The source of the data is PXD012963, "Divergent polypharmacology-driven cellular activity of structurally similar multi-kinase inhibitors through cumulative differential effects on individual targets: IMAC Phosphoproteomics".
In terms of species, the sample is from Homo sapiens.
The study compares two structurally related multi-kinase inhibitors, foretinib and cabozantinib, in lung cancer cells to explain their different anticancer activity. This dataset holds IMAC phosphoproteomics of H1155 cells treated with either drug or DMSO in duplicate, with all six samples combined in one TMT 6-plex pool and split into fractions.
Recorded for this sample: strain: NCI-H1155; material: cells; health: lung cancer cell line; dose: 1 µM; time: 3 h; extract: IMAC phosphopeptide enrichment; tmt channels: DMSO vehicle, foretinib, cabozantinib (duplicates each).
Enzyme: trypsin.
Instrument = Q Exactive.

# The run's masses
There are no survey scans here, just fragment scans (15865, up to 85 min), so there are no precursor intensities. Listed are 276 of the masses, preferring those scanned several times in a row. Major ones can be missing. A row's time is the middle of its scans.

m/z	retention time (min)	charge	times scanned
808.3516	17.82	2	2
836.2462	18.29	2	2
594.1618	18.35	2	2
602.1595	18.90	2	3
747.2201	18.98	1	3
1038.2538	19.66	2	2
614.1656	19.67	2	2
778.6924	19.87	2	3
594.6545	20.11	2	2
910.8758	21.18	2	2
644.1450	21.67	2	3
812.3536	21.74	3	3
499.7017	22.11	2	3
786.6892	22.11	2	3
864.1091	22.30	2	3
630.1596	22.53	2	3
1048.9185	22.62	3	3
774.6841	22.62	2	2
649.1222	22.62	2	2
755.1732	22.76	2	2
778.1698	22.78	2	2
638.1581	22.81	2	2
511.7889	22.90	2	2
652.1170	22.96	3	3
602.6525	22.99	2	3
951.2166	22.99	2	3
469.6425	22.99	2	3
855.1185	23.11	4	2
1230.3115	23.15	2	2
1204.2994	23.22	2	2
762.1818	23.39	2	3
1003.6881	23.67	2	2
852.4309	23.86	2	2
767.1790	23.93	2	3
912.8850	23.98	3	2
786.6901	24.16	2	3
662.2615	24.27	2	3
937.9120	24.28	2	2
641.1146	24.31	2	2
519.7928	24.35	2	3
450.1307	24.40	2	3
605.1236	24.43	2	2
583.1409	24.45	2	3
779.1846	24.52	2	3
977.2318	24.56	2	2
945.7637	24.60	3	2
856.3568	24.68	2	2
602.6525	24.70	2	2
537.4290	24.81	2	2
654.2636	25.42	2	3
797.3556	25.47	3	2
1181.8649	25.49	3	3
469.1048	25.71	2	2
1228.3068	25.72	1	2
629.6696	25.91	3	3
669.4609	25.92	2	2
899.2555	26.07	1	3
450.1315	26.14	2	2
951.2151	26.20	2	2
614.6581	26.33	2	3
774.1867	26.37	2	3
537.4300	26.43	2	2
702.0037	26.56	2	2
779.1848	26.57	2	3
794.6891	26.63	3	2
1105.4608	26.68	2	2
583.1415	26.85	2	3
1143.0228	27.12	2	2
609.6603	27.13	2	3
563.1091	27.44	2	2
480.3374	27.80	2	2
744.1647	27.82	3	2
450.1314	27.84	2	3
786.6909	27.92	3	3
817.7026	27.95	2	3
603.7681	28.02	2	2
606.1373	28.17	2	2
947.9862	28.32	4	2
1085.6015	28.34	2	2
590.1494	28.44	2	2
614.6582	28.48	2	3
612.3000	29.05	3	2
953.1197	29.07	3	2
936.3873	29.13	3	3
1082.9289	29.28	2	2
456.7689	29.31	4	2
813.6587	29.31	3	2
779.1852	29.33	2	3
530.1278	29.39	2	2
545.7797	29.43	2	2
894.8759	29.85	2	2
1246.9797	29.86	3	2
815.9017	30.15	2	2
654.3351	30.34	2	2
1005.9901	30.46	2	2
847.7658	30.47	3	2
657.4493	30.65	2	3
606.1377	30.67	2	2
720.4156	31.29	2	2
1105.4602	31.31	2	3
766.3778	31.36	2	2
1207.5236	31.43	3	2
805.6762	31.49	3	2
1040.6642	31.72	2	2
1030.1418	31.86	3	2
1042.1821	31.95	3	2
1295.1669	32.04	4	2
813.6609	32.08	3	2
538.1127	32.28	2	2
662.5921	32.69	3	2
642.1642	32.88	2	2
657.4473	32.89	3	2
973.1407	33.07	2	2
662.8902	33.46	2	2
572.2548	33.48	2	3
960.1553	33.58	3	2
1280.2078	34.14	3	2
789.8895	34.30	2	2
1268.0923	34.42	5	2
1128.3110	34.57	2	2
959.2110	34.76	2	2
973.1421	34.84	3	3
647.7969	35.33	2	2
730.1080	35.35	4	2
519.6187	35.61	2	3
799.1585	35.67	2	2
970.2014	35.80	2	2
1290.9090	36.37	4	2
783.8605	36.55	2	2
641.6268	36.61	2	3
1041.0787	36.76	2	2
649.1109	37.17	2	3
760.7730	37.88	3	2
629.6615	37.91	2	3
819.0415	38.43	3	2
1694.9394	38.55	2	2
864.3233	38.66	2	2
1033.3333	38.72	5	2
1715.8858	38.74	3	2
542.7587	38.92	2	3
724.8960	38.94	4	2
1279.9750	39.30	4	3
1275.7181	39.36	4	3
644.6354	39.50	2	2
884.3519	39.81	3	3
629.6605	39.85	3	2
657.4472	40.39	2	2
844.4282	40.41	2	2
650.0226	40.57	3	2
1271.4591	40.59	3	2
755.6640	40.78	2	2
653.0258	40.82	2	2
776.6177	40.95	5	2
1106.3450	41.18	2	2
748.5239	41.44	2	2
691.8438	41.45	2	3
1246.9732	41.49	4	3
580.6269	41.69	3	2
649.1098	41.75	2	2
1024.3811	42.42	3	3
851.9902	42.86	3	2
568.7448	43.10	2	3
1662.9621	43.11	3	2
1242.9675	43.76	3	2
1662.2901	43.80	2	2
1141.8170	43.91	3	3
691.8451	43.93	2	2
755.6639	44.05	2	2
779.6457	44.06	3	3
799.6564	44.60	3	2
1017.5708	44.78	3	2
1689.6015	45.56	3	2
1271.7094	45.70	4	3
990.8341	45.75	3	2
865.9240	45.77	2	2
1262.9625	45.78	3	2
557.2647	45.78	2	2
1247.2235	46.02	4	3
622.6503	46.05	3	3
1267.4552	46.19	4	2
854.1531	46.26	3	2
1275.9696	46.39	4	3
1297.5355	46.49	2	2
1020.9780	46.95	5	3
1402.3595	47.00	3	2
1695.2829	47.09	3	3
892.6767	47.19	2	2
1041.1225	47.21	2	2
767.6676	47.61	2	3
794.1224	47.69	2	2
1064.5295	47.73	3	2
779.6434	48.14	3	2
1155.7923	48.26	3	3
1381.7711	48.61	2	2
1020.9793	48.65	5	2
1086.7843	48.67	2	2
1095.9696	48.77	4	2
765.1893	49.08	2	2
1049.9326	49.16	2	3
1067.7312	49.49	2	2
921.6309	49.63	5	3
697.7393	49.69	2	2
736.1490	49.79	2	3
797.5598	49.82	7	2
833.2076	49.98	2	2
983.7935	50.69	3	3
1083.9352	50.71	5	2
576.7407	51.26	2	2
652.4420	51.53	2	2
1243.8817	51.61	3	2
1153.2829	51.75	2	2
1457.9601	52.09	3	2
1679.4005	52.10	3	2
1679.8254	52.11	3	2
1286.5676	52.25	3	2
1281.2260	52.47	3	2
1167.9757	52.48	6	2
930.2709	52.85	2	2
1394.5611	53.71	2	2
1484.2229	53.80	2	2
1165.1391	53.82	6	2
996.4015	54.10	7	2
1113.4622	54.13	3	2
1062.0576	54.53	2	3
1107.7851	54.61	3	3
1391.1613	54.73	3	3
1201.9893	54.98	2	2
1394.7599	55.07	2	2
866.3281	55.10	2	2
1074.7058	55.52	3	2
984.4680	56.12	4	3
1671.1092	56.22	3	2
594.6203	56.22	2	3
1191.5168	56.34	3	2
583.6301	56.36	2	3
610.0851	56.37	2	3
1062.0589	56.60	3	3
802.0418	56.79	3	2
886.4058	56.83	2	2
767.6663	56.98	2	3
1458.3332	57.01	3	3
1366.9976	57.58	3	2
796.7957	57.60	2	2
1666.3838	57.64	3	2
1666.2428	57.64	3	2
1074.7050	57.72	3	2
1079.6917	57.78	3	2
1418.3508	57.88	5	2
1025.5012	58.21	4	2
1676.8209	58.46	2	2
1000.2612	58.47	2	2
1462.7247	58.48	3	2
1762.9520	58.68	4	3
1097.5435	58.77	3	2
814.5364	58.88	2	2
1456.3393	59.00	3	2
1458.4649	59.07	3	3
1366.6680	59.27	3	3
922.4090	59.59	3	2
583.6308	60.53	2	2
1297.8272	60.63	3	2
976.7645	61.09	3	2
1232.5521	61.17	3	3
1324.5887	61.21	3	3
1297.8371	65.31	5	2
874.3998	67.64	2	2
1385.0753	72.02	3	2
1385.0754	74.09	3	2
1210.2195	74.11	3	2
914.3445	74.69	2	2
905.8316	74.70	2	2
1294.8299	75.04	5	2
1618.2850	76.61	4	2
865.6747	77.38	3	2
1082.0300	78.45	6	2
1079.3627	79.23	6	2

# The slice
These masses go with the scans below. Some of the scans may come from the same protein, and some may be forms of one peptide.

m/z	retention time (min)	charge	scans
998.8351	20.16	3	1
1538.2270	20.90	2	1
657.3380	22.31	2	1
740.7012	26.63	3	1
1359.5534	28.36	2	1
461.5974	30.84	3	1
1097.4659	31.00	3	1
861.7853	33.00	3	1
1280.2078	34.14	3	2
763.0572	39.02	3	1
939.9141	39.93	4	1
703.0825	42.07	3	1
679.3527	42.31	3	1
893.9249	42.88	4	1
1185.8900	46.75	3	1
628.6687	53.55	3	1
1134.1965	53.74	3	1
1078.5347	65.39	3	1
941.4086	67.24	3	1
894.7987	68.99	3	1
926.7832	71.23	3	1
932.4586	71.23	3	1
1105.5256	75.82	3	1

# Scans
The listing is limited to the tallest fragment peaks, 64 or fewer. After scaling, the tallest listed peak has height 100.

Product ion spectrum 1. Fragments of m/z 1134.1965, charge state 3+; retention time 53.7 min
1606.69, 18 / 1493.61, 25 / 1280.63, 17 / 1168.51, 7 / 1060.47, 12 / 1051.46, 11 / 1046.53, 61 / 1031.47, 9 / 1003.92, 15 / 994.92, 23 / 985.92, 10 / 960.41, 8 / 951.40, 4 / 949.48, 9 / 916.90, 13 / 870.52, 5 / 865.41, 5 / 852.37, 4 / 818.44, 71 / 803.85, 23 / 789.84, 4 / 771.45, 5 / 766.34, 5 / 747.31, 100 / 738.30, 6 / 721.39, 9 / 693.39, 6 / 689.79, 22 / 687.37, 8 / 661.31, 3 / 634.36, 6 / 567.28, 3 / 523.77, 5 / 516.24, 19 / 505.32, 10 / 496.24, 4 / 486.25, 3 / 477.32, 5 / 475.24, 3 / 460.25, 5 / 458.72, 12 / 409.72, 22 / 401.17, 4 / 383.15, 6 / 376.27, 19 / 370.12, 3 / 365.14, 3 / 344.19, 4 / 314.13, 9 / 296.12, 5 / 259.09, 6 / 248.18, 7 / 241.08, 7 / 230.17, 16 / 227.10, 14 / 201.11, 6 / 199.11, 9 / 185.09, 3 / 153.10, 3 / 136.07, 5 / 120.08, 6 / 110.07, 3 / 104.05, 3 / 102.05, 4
Likeliest peptide: (tmt)-RWDNDDMTDDIPESSLFSPMPSEEK(tmt) via the M+1 peak (confidence 0.99)
Protein: Anillin (ANLN, Q9NQW6)
Fragment assignments: y1 376.27; y2 505.32; y3 634.36; y4 721.39; y5 818.44; y5++ 409.72; y6 949.48; y6++ 475.24; y7 1046.53; y7++ 523.77; y8++ 567.28; y9 1280.63; b3 687.37; b3++ 344.19; b5++ 458.72; b6 1031.47; b6++ 516.24; b9++ 689.79; b10 1493.61; b10++ 747.31; b11 1606.69; b11++ 803.85; b12++ 852.37; b13++ 916.90; b14++ 960.41; b15++ 1003.92; b16++ 1060.47; b10-H2O++ 738.30; b15-H2O++ 994.92; b16-H2O++ 1051.46; b18-H2O++ 1168.51; int SP 185.09; int PE-CO 199.11; int PE 227.10; int EE-H2O 241.08; int EE 259.09; int PES-H2O 296.12; int PES 314.13; int PESS 401.17; int PESSLF 661.31; immonium E 102.05; immonium M 104.05; immonium F 120.08; cleaved tag 230.17

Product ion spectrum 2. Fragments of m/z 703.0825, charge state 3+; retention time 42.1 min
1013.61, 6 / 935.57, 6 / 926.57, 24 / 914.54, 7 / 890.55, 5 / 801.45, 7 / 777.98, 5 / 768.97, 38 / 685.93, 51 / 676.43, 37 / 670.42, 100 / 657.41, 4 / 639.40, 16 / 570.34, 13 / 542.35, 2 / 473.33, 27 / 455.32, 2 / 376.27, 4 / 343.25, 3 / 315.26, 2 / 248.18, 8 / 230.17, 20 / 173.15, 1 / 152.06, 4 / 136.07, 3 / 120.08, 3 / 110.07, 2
Likeliest peptide: (tmt)-LEVTEIVK(tmt)PS(ph)PK(tmt) (confidence 0.99)
Protein: E3 ubiquitin-protein ligase RBBP6 (RBBP6, Q7Z6E9)
Fragment assignments: y1 376.27; y2 473.33; b1 343.25; b5 801.45; b6 914.54; b7 1013.61; b8++ 685.93; y2-H2O 455.32; y3-H3PO4 542.35; y4-H3PO4 639.40; b10-H3PO4++ 768.97; a1 315.26; precursor-H3PO4+++ 670.42; cleaved tag 230.17

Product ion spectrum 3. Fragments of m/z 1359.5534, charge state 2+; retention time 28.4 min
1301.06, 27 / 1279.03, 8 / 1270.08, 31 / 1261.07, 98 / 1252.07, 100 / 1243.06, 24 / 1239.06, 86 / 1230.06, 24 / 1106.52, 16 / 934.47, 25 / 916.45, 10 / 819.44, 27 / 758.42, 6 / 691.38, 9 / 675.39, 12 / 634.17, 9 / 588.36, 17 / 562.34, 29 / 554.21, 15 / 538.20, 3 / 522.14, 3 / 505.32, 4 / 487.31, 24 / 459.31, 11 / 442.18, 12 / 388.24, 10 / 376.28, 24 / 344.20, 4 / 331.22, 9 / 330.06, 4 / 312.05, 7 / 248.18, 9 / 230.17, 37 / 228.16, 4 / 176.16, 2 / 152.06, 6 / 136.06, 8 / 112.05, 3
Likeliest peptide: (tmt)-TGVTST(ph)S(ph)DSEEEGDDQEGEK(tmt) (confidence 0.40) or (tmt)-TGVTSTS(ph)DS(ph)EEEGDDQEGEK(tmt) (confidence 0.30) or (tmt)-TGVTST(ph)SDS(ph)EEEGDDQEGEK(tmt) (confidence 0.25)
Protein: PC4 and SFRS1-interacting protein (PSIP1, O75475)
Fragment assignments, taking the likeliest candidate: y1 376.28; y2 505.32; y3 562.34; y4 691.38; y5 819.44; y6 934.47; y8 1106.52; b1 331.22; b2 388.24; b3 487.31; b4 588.36; b5 675.39; y6-H2O 916.45; b6-H3PO4 758.42; a3 459.31; cleaved tag 230.17

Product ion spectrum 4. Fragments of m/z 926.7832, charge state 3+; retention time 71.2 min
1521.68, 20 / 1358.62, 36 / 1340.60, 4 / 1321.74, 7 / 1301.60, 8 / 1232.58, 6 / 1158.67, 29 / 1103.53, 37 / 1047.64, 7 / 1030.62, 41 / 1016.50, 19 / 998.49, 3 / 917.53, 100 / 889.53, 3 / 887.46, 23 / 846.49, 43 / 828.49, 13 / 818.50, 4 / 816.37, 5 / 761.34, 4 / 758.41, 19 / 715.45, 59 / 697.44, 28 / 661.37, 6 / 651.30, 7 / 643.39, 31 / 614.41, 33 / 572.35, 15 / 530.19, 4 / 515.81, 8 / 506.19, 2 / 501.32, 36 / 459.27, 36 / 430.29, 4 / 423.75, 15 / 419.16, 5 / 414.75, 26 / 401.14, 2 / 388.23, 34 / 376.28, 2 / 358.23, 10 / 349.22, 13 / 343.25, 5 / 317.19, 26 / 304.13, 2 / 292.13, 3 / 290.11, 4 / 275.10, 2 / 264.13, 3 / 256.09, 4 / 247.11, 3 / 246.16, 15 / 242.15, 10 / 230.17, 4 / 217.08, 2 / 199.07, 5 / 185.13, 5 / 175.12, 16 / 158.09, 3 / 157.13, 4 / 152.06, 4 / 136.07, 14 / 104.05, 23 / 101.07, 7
Likeliest peptide: (tmt)-LSAITMALQYGS(ph)ESEEDAALAAAR via the M+1 peak (confidence 0.99)
Protein: Protein polybromo-1 (PBRM1, Q86U86)
Fragment assignments: y1 175.12; y2 246.16; y3 317.19; y4 388.23; y6 572.35; y7 643.39; y8 758.41; y9 887.46; y10 1016.50; y11 1103.53; y12 1232.58; b1 343.25; b2 430.29; b3 501.32; b4 614.41; b5 715.45; b6 846.49; b7 917.53; b8 1030.62; b9 1158.67; b10 1321.74; y1-NH3 158.09; y10-H2O 998.49; y13-H3PO4 1301.60; y13-H3PO4++ 651.30; y14-H3PO4 1358.62; y15-H3PO4 1521.68; y15-H3PO4++ 761.34; b5-H2O 697.44; b6-H2O 828.49; a6 818.50; a7 889.53; int AI-CO 157.13; int AI 185.13; int ES-H2O 199.07; int ES 217.08; int LQ 242.15; int QY-CO 264.13; int QY 292.13; int TMA 304.13; immonium Q 101.07; immonium M 104.05; immonium Y 136.07; cleaved tag 230.17

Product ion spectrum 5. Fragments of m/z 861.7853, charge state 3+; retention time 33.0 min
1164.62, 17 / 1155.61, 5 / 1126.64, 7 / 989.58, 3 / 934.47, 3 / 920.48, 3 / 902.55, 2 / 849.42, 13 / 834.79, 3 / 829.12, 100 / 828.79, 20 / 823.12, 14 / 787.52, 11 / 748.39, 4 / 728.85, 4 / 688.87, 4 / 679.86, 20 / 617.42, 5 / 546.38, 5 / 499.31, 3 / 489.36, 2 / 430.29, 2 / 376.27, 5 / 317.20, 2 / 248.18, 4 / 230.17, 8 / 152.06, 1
Likeliest peptide: (tmt)-SLS(ph)EEK(tmt)EDHSDGLAGLK(tmt) via the M+1 peak (confidence 0.98)
Protein: Microtubule-associated serine/threonine-protein kinase 2 (MAST2, Q6P0Q8)
Fragment assignments: y1 376.27; y2 489.36; y3 546.38; y4 617.42; y6 787.52; y7 902.55; y8 989.58; y9 1126.64; b1 317.20; b2 430.29; b8++ 728.85; b3-H3PO4 499.31; b8-H3PO4++ 679.86; b9-H3PO4++ 748.39; b11-H3PO4++ 849.42; b13-H3PO4++ 934.47; precursor-H3PO4+++ 828.79; cleaved tag 230.17; precursor-H3PO4+++ isotope 829.12

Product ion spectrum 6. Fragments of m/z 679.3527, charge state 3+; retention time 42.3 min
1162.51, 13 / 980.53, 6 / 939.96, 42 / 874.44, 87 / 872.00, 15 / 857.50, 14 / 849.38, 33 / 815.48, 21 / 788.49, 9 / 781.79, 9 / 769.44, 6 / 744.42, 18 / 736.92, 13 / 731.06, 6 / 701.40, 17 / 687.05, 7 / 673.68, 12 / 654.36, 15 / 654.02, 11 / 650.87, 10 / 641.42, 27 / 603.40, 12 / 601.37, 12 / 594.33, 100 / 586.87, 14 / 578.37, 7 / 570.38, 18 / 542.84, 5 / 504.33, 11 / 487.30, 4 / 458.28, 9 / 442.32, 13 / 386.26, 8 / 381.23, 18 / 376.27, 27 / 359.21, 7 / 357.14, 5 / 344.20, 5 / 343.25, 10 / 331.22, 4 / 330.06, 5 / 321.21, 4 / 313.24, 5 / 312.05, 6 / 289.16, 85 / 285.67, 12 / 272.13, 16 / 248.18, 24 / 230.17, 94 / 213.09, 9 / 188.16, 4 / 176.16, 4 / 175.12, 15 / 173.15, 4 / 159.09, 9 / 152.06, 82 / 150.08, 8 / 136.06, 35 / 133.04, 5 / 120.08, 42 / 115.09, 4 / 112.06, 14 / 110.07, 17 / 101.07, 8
Likeliest peptide: (tmt)-EVFRLPTDLTAC(cam)DNR (confidence 0.99)
Protein: NudC domain-containing protein 1 (NUDCD1, Q96RS6)
Fragment assignments: y1 175.12; y2 289.16; y7 849.38; y10 1162.51; b1 359.21; b2 458.28; b4++ 381.23; b8++ 594.33; b9++ 650.87; b10++ 701.40; b11++ 736.92; b13++ 874.44; y2-NH3 272.13; b4-NH3 744.42; b5-NH3 857.50; a1 331.22; precursor-NH3+++ 673.68; immonium F 120.08; immonium C(cam) 133.04; cleaved tag 230.17

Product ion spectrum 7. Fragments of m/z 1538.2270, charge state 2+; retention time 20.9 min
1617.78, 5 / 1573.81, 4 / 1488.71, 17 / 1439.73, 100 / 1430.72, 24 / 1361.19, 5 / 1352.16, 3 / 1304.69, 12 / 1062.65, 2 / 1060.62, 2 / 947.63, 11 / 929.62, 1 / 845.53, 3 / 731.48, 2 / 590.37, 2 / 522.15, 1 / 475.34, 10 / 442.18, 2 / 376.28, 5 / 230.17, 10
Likeliest peptide: (tmt)-SGK(tmt)NSQEDS(ph)EDS(ph)EDK(tmt)DVK(tmt) via the M+2 peak (confidence 0.98)
Protein: Nuclear ubiquitous casein and cyclin-dependent kinase substrate 1 (NUCKS1, Q9H1E3)
Fragment assignments: y1 376.28; y2 475.34; y3 590.37; y4 947.63; y5 1062.65; b3 731.48; b4 845.53; b6 1060.62; b8 1304.69; y4-H2O 929.62; b11-H3PO4 1617.78; cleaved tag 230.17

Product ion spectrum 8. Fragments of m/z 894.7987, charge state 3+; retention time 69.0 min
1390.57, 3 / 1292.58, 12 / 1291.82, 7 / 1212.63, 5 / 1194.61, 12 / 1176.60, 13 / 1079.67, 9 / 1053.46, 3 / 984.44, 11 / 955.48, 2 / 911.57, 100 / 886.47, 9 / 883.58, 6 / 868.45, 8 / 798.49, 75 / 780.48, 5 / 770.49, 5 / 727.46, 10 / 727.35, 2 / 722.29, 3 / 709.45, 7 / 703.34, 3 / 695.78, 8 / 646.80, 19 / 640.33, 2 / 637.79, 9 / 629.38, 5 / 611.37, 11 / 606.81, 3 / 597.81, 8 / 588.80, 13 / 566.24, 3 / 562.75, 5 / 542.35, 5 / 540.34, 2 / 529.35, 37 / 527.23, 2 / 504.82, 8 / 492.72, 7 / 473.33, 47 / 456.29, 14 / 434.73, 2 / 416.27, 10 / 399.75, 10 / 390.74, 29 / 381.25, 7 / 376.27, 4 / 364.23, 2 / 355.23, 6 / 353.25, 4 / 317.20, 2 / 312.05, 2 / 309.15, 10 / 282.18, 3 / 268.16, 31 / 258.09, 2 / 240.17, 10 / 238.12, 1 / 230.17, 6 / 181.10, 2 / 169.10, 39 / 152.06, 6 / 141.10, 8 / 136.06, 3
Likeliest peptide: (tmt)-SVLPTAIPAVLPAAS(ph)PC(cam)SS(ph)PK(tmt) via the M+1 peak (confidence 0.98)
Protein: Serine/threonine-protein kinase D3 (PRKD3, O94806)
Fragment assignments: y1 376.27; y2 473.33; y3 640.33; y4 727.35; y6 984.44; y6++ 492.72; y10 1390.57; y10++ 695.78; b1 317.20; b2 416.27; b3 529.35; b5 727.46; b6 798.49; b7 911.57; b9 1079.67; b11 1291.82; y3-H3PO4 542.35; y4-H3PO4 629.38; y6-H3PO4 886.47; y7-H3PO4 1053.46; y7-H3PO4++ 527.23; y8-H3PO4++ 562.75; y10-H3PO4 1292.58; y10-H3PO4++ 646.80; y11-H3PO4++ 703.34; b5-H2O 709.45; b6-H2O 780.48; a6 770.49; a7 883.58; int PA-CO 141.10; int PA 169.10; int PC(cam) 258.09; int PAV 268.16; int AIP 282.18; int IPAV 381.25; cleaved tag 230.17

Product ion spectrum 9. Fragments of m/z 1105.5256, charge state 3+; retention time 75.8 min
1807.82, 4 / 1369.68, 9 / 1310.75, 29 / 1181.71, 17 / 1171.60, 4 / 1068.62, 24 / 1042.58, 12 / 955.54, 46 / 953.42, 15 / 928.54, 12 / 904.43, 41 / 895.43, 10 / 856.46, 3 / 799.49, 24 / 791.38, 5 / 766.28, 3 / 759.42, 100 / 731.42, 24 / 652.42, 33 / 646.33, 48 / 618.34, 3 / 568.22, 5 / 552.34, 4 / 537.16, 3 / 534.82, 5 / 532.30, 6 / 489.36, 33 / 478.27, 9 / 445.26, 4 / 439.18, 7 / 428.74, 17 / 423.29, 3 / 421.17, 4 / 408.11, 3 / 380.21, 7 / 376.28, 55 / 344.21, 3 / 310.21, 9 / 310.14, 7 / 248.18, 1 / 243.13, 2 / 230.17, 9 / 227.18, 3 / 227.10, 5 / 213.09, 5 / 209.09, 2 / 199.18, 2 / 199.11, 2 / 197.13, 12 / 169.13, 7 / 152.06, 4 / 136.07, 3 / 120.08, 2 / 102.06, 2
Likeliest peptide: (tmt)-NTSNIPVILEPET(ph)EES(ph)ENEFYIK(tmt) via the M+1 peak (confidence 0.99)
Protein: Mis18-binding protein 1 (MIS18BP1, Q6P0N0)
Fragment assignments: y1 376.28; y2 489.36; y3 652.42; y4 799.49; y5 928.54; y6 1042.58; b1 344.21; b2 445.26; b3 532.30; b4 646.33; b5 759.42; b7 955.54; b8 1068.62; b9 1181.71; b10 1310.75; y9-H3PO4 1369.68; y13-H3PO4++ 953.42; a4 618.34; a5 731.42; int PV-CO 169.13; int PV 197.13; int EP-CO 199.11; int IL-CO 199.18; int EP-H2O 209.09; int EP 227.10; int IL 227.18; int LE 243.13; int IPV 310.21; int PET(ph) 408.11; int IPVI 423.29; int EPET(ph) 537.16; int PVILE 552.34; immonium E 102.06; immonium F 120.08; cleaved tag 230.17

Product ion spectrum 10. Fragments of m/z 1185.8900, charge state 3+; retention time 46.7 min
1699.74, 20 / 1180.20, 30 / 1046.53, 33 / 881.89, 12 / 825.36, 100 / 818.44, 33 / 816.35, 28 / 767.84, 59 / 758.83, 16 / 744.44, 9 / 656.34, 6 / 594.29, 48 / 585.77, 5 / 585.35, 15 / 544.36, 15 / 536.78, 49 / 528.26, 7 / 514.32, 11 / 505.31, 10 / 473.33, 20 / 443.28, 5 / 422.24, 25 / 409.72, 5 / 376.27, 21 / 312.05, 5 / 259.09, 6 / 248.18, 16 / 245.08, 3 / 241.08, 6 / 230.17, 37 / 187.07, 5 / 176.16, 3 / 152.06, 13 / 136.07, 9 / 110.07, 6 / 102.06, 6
Likeliest peptide: (tmt)-RRWDNDDMTDDIPESSLFSPMPSEEK(tmt) (confidence 0.90)
Protein: Anillin (ANLN, Q9NQW6)
Fragment assignments: y1 376.27; y2 505.31; y5 818.44; y5++ 409.72; y7 1046.53; b4++ 422.24; b6++ 536.78; b7++ 594.29; b10++ 767.84; b11++ 825.36; b12++ 881.89; b6-NH3++ 528.26; b7-NH3++ 585.77; b11-H2O++ 816.35; int EE-H2O 241.08; int EE 259.09; immonium E 102.06; cleaved tag 230.17

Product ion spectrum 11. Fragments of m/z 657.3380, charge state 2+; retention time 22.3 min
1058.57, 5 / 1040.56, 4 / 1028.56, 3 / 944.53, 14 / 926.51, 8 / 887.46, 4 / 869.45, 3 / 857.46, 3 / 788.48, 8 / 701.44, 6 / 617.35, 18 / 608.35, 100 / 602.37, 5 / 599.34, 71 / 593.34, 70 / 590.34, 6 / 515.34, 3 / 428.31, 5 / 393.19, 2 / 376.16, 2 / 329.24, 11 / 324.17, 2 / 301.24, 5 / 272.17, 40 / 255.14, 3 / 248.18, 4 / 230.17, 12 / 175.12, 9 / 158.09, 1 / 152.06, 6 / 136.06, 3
Likeliest peptide: (tmt)-VVSSVSSS(ph)PR (confidence 0.95)
Protein: Lysine-specific demethylase 5A (KDM5A, P29375)
Fragment assignments: y1 175.12; y2 272.17; b1 329.24; b2 428.31; b3 515.34; b4 602.37; b5 701.44; y1-NH3 158.09; y2-NH3 255.14; y9-H3PO4 887.46; b8-H3PO4 944.53; a1 301.24; precursor-H3PO4++ 608.35; cleaved tag 230.17

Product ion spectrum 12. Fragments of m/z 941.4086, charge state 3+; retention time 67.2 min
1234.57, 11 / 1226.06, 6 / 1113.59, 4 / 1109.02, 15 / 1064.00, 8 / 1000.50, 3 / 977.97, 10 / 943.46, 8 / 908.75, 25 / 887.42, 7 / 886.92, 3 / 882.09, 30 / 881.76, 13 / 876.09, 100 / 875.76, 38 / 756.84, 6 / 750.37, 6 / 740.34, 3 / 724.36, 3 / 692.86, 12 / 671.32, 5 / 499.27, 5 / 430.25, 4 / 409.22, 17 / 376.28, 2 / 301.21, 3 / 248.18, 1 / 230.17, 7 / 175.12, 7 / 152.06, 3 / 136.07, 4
Likeliest peptide: (tmt)-AES(ph)GDS(ph)LGSEDRDLLYSIDAYR via the M+1 peak (confidence 0.98)
Protein: Anillin (ANLN, Q9NQW6)
Fragment assignments: y1 175.12; y3 409.22; y6 724.36; y7 887.42; y8 1000.50; y9 1113.59; y11++ 692.86; y12++ 750.37; y15++ 886.92; y16++ 943.46; b1 301.21; b2 430.25; y17-H3PO4++ 977.97; y19-H3PO4++ 1064.00; b3-H3PO4 499.27; b5-H3PO4 671.32; immonium Y 136.07; cleaved tag 230.17

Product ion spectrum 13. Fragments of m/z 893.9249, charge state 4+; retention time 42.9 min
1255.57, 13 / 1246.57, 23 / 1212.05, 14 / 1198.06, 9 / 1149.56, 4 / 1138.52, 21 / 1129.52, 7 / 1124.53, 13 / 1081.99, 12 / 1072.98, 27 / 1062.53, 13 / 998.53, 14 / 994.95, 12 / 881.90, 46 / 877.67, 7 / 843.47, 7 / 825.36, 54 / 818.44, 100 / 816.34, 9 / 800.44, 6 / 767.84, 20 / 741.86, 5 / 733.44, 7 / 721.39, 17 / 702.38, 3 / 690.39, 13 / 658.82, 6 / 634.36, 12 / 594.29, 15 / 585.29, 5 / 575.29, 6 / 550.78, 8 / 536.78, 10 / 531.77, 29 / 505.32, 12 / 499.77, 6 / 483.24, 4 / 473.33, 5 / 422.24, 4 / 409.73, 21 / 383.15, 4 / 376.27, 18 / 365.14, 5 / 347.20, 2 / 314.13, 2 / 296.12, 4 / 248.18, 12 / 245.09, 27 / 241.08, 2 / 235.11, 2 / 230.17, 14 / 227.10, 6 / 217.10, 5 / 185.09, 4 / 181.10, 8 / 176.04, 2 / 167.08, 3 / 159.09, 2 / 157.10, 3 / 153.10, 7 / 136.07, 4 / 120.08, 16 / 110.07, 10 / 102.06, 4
Likeliest peptide: (tmt)-RRWDNDDMTDDIPESSLFSPM(ox)PSEEK(tmt) via the M+1 peak (confidence 0.99)
Protein: Anillin (ANLN, Q9NQW6)
Fragment assignments: y1 376.27; y2 505.32; y3 634.36; y4 721.39; y5 818.44; y5++ 409.73; y6++ 483.24; y7 1062.53; y7++ 531.77; y8 1149.56; y8++ 575.29; b4 843.47; b4++ 422.24; b6++ 536.78; b7++ 594.29; b10++ 767.84; b11++ 825.36; b12++ 881.90; b14++ 994.95; b16++ 1081.99; b17++ 1138.52; b18++ 1212.05; b19++ 1255.57; y5-H2O 800.44; y7-CH4SO 998.53; y7-CH4SO++ 499.77; b7-H2O++ 585.29; b16-H2O++ 1072.98; b17-H2O++ 1129.52; b19-H2O++ 1246.57; precursor-CH4SO++++ 877.67; int SP-CO 157.10; int SP-H2O 167.08; int SP 185.09; int FS-H2O 217.10; int PE 227.10; int FS 235.11; int PM(ox) 245.09; int PES-H2O 296.12; int PES 314.13; immonium E 102.06; immonium F 120.08; immonium W 159.09; cleaved tag 230.17

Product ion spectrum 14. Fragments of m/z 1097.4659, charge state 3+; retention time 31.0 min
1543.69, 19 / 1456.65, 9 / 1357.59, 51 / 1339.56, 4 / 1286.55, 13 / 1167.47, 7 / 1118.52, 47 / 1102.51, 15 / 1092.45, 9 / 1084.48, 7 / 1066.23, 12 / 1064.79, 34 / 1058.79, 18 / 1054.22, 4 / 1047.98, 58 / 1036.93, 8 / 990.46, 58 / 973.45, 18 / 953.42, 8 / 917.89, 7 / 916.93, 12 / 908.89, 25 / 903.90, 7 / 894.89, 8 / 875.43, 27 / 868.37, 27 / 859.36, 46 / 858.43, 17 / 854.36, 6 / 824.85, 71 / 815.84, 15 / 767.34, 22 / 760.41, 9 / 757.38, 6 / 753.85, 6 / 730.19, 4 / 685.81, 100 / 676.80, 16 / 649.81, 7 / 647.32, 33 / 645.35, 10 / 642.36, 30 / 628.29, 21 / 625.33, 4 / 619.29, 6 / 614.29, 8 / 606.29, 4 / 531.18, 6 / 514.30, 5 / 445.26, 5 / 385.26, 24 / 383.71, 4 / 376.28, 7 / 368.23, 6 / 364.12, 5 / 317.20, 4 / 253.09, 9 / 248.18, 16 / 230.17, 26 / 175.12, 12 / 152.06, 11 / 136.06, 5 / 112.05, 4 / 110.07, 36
Likeliest peptide: no confident match

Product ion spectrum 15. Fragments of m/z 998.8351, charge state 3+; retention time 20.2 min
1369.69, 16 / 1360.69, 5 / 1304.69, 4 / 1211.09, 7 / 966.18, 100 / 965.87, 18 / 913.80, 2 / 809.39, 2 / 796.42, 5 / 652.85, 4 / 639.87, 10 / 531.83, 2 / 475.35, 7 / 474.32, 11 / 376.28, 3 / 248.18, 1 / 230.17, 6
Likeliest peptide: (tmt)-SGK(tmt)NSQEDS(ph)EDSEDK(tmt)DVK(tmt) via the M+1 peak (confidence 0.90)
Protein: Nuclear ubiquitous casein and cyclin-dependent kinase substrate 1 (NUCKS1, Q9H1E3)
Fragment assignments: y1 376.28; y2 475.35; y4++ 474.32; y5++ 531.83; y7++ 639.87; b8 1304.69; b8++ 652.85; y10-H3PO4++ 796.42; b11-H3PO4++ 809.39; b16-H3PO4++ 1211.09; cleaved tag 230.17

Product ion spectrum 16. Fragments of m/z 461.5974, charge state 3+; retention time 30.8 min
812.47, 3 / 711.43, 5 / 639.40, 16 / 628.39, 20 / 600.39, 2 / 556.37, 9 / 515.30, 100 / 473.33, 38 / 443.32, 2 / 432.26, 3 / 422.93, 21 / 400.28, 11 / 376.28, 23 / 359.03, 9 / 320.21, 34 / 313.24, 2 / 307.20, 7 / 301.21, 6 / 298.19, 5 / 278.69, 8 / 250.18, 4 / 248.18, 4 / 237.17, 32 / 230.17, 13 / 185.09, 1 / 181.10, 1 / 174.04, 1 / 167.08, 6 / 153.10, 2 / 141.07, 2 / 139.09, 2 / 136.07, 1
Likeliest peptide: (tmt)-AVDITT(ph)PK(tmt) (confidence 0.98)
Protein: PC4 and SFRS1-interacting protein (PSIP1, O75475)
Fragment assignments: y1 376.28; y2 473.33; y2++ 237.17; b1 301.21; b2 400.28; b3 515.30; b4 628.39; y3-H3PO4 556.37; y3-H3PO4++ 278.69; b5-H2O 711.43; b6-H3PO4 812.47; a4 600.39; cleaved tag 230.17

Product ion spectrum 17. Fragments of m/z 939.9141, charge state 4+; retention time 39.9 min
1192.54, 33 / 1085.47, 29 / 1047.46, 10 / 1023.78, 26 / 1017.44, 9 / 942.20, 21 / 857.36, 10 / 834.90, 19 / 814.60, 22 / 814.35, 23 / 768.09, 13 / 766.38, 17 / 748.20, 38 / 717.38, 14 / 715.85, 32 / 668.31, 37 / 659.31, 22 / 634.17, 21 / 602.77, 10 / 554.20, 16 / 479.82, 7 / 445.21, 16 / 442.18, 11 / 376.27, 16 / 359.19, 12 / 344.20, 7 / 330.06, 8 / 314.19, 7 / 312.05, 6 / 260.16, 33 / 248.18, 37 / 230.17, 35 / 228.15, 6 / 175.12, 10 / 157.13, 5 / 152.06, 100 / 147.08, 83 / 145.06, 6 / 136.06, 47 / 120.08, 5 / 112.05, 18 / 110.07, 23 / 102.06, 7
Likeliest peptide: (tmt)-TRDDGDEEGLLTHSEEELEHSQDTDADDGALQ (confidence 0.90)
Protein: RNA-binding protein Raly (RALY, Q9UKM9)
Fragment assignments: y1 147.08; y2 260.16; y31++++ 857.36; b4 717.38; b4++ 359.19; b6++ 445.21; b9++ 602.77; b10++ 659.31; b11++ 715.85; b12++ 766.38; b13++ 834.90; b27+++ 1085.47; immonium E 102.06; immonium H 110.07; cleaved tag 230.17

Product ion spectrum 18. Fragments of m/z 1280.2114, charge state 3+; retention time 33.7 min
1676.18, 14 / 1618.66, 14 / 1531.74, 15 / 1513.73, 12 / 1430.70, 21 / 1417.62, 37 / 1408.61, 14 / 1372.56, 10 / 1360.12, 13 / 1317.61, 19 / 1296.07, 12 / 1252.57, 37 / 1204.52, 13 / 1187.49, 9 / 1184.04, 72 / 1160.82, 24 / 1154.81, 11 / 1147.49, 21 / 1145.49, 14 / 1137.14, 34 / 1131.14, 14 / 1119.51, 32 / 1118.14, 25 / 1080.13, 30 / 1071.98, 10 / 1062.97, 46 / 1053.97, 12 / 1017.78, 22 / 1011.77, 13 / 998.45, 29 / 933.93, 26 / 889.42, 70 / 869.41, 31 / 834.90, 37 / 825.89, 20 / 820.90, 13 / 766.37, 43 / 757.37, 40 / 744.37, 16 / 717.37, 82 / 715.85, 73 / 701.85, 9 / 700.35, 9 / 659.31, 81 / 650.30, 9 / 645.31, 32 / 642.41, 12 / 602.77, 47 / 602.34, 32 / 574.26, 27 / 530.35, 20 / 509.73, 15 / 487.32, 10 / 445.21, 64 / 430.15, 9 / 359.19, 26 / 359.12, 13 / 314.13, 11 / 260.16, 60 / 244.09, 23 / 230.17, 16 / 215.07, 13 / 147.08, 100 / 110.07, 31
Likeliest peptide: (tmt)-TRDDGDEEGLLTHS(ph)EEELEHSQDTDADDGALQ via the M+2 peak (confidence 0.99)
Protein: RNA-binding protein Raly (RALY, Q9UKM9)
Fragment assignments: y1 147.08; y2 260.16; y13 1372.56; b2 487.32; b3 602.34; b4 717.37; b4++ 359.19; b6 889.42; b6++ 445.21; b7++ 509.73; b8 1147.49; b8++ 574.26; b9 1204.52; b9++ 602.77; b10 1317.61; b10++ 659.31; b11 1430.70; b11++ 715.85; b12 1531.74; b12++ 766.37; b13++ 834.90; b4-NH3 700.35; b5-NH3 757.37; b9-NH3 1187.49; b10-H2O++ 650.30; b12-H2O 1513.73; b13-H2O++ 825.89; b14-H3PO4++ 869.41; b15-H3PO4++ 933.93; b16-H3PO4++ 998.45; b17-H3PO4++ 1062.97; b18-H3PO4++ 1119.51; b19-H3PO4++ 1184.04; b20-H3PO4++ 1252.57; b21-H3PO4++ 1296.07; b22-H3PO4++ 1360.12; b23-H3PO4++ 1417.62; int QD 244.09; int ADDG 359.12; immonium H 110.07; cleaved tag 230.17

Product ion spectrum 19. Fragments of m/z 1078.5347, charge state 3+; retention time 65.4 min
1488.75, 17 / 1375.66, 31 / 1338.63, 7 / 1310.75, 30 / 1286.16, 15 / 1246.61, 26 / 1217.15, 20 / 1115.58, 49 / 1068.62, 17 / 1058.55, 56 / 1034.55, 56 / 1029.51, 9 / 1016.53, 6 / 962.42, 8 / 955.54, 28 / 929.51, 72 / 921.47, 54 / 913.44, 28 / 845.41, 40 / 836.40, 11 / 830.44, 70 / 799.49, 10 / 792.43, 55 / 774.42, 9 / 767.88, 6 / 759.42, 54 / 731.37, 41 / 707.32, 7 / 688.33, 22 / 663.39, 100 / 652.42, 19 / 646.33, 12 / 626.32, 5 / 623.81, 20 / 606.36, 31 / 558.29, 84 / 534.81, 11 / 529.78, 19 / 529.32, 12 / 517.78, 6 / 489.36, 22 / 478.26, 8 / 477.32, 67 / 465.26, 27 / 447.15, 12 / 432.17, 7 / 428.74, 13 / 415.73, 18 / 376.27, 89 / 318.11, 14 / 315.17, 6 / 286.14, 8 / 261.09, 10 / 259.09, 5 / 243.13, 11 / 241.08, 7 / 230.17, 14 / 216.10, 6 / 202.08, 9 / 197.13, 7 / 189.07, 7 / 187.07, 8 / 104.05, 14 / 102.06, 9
Likeliest peptide: (tmt)-NTSNIPVILEPETEES(ph)ENEFYIK(tmt) (confidence 0.75) or (tmt)-NTSNIPVILEPET(ph)EESENEFYIK(tmt) (confidence 0.15)
Protein: Mis18-binding protein 1 (MIS18BP1, Q6P0N0)
Fragment assignments, taking the likeliest candidate: y1 376.27; y2 489.36; y3 652.42; y4 799.49; y13++ 962.42; b4 646.33; b5 759.42; b7 955.54; b8 1068.62; b10 1310.75; y13-H3PO4++ 913.44; int SNI 315.17; immonium E 102.06; cleaved tag 230.17

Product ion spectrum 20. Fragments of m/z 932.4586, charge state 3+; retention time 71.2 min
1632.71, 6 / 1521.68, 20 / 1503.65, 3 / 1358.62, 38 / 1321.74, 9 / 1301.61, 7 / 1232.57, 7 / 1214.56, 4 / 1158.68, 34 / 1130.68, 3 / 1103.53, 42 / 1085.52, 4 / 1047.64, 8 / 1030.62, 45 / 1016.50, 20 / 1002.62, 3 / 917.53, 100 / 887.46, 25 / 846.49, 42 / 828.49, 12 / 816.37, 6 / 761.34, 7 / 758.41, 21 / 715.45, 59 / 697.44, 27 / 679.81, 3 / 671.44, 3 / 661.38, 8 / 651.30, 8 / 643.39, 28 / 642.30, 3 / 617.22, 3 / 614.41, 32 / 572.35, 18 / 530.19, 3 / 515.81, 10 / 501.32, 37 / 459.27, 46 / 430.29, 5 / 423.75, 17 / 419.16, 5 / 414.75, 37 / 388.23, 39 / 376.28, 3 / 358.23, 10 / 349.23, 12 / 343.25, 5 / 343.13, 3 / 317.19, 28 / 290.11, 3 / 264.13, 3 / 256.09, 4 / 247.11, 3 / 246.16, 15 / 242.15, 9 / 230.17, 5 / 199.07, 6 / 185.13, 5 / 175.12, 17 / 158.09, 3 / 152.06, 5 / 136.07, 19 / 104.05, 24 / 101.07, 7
Likeliest peptide: (tmt)-LSAITM(ox)ALQYGS(ph)ESEEDAALAAAR via the M+2 peak (confidence 0.90)
Protein: Protein polybromo-1 (PBRM1, Q86U86)
Fragment assignments: y1 175.12; y2 246.16; y3 317.19; y4 388.23; y6 572.35; y7 643.39; y8 758.41; y9 887.46; y10 1016.50; y11 1103.53; y12 1232.57; b1 343.25; b2 430.29; b3 501.32; b4 614.41; b5 715.45; y1-NH3 158.09; y11-H2O 1085.52; y12-H2O 1214.56; y13-H3PO4 1301.61; y13-H3PO4++ 651.30; y14-H3PO4 1358.62; y14-H3PO4++ 679.81; y15-H3PO4 1521.68; y15-H3PO4++ 761.34; b5-H2O 697.44; int AI 185.13; int LQ 242.15; immonium Q 101.07; immonium M 104.05; immonium Y 136.07; cleaved tag 230.17

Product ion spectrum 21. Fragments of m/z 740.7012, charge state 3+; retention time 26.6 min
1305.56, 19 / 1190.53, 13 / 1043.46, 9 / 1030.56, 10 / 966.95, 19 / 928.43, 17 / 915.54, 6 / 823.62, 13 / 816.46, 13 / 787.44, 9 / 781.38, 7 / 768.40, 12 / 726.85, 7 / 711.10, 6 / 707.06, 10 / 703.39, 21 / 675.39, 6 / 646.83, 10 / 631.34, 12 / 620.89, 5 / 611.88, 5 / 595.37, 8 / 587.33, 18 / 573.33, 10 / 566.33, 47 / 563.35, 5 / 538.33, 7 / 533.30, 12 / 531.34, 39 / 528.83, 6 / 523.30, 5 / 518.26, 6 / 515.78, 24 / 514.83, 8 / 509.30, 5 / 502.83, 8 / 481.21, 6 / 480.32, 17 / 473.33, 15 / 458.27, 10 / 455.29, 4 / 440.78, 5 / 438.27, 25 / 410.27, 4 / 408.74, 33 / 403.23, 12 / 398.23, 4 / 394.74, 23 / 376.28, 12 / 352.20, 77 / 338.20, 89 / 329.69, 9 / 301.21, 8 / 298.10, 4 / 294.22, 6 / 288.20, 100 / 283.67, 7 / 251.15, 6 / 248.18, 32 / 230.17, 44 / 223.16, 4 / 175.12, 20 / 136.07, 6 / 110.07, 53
Likeliest peptide: (tmt)-AHQHLVDFDC(cam)HLDDIR (confidence 0.99)
Protein: ER membrane protein complex subunit 9 (EMC9, Q9Y3B6)
Fragment assignments: y1 175.12; y2 288.20; y3 403.23; y4 518.26; y5 631.34; y6 768.40; y7 928.43; y8 1043.46; y9 1190.53; y10 1305.56; b1 301.21; b2 438.27; b3 566.33; b3++ 283.67; b4 703.39; b4++ 352.20; b5 816.46; b5++ 408.74; b6 915.54; b6++ 458.27; b7 1030.56; b7++ 515.78; b9++ 646.83; b10++ 726.85; b14++ 966.95; a2 410.27; a3 538.33; a4 675.39; int HL-CO 223.16; int HL 251.15; int C(cam)H 298.10; int HLDD 481.21; immonium H 110.07; cleaved tag 230.17

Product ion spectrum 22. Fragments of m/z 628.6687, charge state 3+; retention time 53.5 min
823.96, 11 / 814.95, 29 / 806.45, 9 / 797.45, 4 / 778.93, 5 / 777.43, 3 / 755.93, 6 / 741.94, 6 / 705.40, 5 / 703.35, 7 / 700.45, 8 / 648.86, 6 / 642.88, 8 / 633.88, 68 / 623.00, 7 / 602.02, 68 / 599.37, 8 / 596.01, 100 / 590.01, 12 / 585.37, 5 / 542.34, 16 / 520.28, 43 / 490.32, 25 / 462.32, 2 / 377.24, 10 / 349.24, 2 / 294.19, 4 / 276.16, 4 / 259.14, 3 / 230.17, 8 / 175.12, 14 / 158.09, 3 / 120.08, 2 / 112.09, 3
Likeliest peptide: (tmt)-FLPLNIRNS(ph)PFTR (confidence 0.90)
Protein: E3 ubiquitin-protein ligase RBBP6 (RBBP6, Q7Z6E9)
Fragment assignments: y1 175.12; y2 276.16; y4 520.28; b1 377.24; b2 490.32; b4 700.45; b7++ 542.34; b8++ 599.37; y1-NH3 158.09; y2-NH3 259.14; y6-H3PO4 703.35; y11-H3PO4++ 648.86; y12-H3PO4++ 705.40; b9-H3PO4++ 633.88; b11-H3PO4++ 755.93; b12-H3PO4++ 806.45; a1 349.24; a2 462.32; precursor-H3PO4+++ 596.01; precursor-NH3+++ 623.00; immonium R-NH3 112.09; immonium F 120.08; cleaved tag 230.17

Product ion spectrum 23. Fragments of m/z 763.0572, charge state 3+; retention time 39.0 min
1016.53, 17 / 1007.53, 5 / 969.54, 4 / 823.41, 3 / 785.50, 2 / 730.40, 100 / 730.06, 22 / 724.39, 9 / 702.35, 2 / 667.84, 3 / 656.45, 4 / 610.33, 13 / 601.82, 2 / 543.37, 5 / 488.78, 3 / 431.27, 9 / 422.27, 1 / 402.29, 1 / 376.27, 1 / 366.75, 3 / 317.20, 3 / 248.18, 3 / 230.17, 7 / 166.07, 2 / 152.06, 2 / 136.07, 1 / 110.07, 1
Likeliest peptide: (tmt)-SILLES(ph)DNEDEK(tmt)LSR via the M+1 peak (confidence 0.99)
Protein: Tau-tubulin kinase 2 (TTBK2, Q6IQ55)
Fragment assignments: y4++ 366.75; y5++ 431.27; y6++ 488.78; y8++ 610.33; y9++ 667.84; b1 317.20; b3 543.37; b4 656.45; b5 785.50; y5-H2O++ 422.27; y8-NH3++ 601.82; y10-H3PO4++ 702.35; y12-H3PO4++ 823.41; b7-H3PO4 969.54; a2 402.29; precursor-H3PO4+++ 730.06; cleaved tag 230.17; precursor-H3PO4+++ isotope 730.40

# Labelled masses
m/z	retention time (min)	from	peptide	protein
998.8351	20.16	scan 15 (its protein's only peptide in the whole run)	(tmt)-SGK(tmt)NSQEDS(ph)EDSEDK(tmt)DVK(tmt) via the M+1 peak	NUCKS1 (rests on one peptide)
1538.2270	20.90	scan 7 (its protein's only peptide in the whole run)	(tmt)-SGK(tmt)NSQEDS(ph)EDS(ph)EDK(tmt)DVK(tmt) via the M+2 peak	NUCKS1 (rests on one peptide)
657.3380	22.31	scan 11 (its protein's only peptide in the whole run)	(tmt)-VVSSVSSS(ph)PR	KDM5A (rests on one peptide)
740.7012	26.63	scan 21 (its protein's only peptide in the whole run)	(tmt)-AHQHLVDFDC(cam)HLDDIR	EMC9 (rests on one peptide)
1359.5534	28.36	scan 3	(tmt)-TGVTST(ph)S(ph)DSEEEGDDQEGEK(tmt) (site uncertain)	PSIP1
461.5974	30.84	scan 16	(tmt)-AVDITT(ph)PK(tmt)	PSIP1
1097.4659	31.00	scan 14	unlabelled	-
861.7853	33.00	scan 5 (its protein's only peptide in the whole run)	(tmt)-SLS(ph)EEK(tmt)EDHSDGLAGLK(tmt) via the M+1 peak	MAST2 (rests on one peptide)
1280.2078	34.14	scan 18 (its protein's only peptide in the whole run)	(tmt)-TRDDGDEEGLLTHS(ph)EEELEHSQDTDADDGALQ via the M+2 peak	RALY (rests on one peptide)
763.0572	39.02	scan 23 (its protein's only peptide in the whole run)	(tmt)-SILLES(ph)DNEDEK(tmt)LSR via the M+1 peak	TTBK2 (rests on one peptide)
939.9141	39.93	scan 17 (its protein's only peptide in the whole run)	(tmt)-TRDDGDEEGLLTHSEEELEHSQDTDADDGALQ	RALY (rests on one peptide)
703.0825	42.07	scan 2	(tmt)-LEVTEIVK(tmt)PS(ph)PK(tmt)	RBBP6
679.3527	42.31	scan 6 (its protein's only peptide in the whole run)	(tmt)-EVFRLPTDLTAC(cam)DNR	NUDCD1 (rests on one peptide)
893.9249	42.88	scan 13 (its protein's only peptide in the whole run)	(tmt)-RRWDNDDMTDDIPESSLFSPM(ox)PSEEK(tmt) via the M+1 peak	ANLN (rests on one peptide)
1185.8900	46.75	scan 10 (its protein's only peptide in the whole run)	(tmt)-RRWDNDDMTDDIPESSLFSPMPSEEK(tmt)	ANLN (rests on one peptide)
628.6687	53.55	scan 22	(tmt)-FLPLNIRNS(ph)PFTR	RBBP6
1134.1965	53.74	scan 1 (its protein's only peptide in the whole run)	(tmt)-RWDNDDMTDDIPESSLFSPMPSEEK(tmt) via the M+1 peak	ANLN (rests on one peptide)
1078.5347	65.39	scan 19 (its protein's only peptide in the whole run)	(tmt)-NTSNIPVILEPETEES(ph)ENEFYIK(tmt) (site uncertain)	MIS18BP1 (rests on one peptide)
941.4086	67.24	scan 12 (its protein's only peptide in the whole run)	(tmt)-AES(ph)GDS(ph)LGSEDRDLLYSIDAYR via the M+1 peak	ANLN (rests on one peptide)
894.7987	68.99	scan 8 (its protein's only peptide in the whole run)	(tmt)-SVLPTAIPAVLPAAS(ph)PC(cam)SS(ph)PK(tmt) via the M+1 peak	PRKD3 (rests on one peptide)
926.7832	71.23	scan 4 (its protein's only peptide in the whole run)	(tmt)-LSAITMALQYGS(ph)ESEEDAALAAAR via the M+1 peak	PBRM1 (rests on one peptide)
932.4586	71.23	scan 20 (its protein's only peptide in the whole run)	(tmt)-LSAITM(ox)ALQYGS(ph)ESEEDAALAAAR via the M+2 peak	PBRM1 (rests on one peptide)
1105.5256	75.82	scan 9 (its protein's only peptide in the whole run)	(tmt)-NTSNIPVILEPET(ph)EES(ph)ENEFYIK(tmt) via the M+1 peak	MIS18BP1 (rests on one peptide)

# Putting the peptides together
- Scans 1, 10, 12 and 13: 3 peptides of Anillin (ANLN, Q9NQW6). These scans cover residues 154-179 and 656-677 of its 1124 residues.
- Scans 2 and 22: 2 peptides of E3 ubiquitin-protein ligase RBBP6 (RBBP6, Q7Z6E9). These scans cover residues 865-877 and 1170-1181 of its 1792 residues.
- Scans 3 and 16: 2 peptides of PC4 and SFRS1-interacting protein (PSIP1, O75475). These scans cover residues 136-143 and 267-286 of its 530 residues.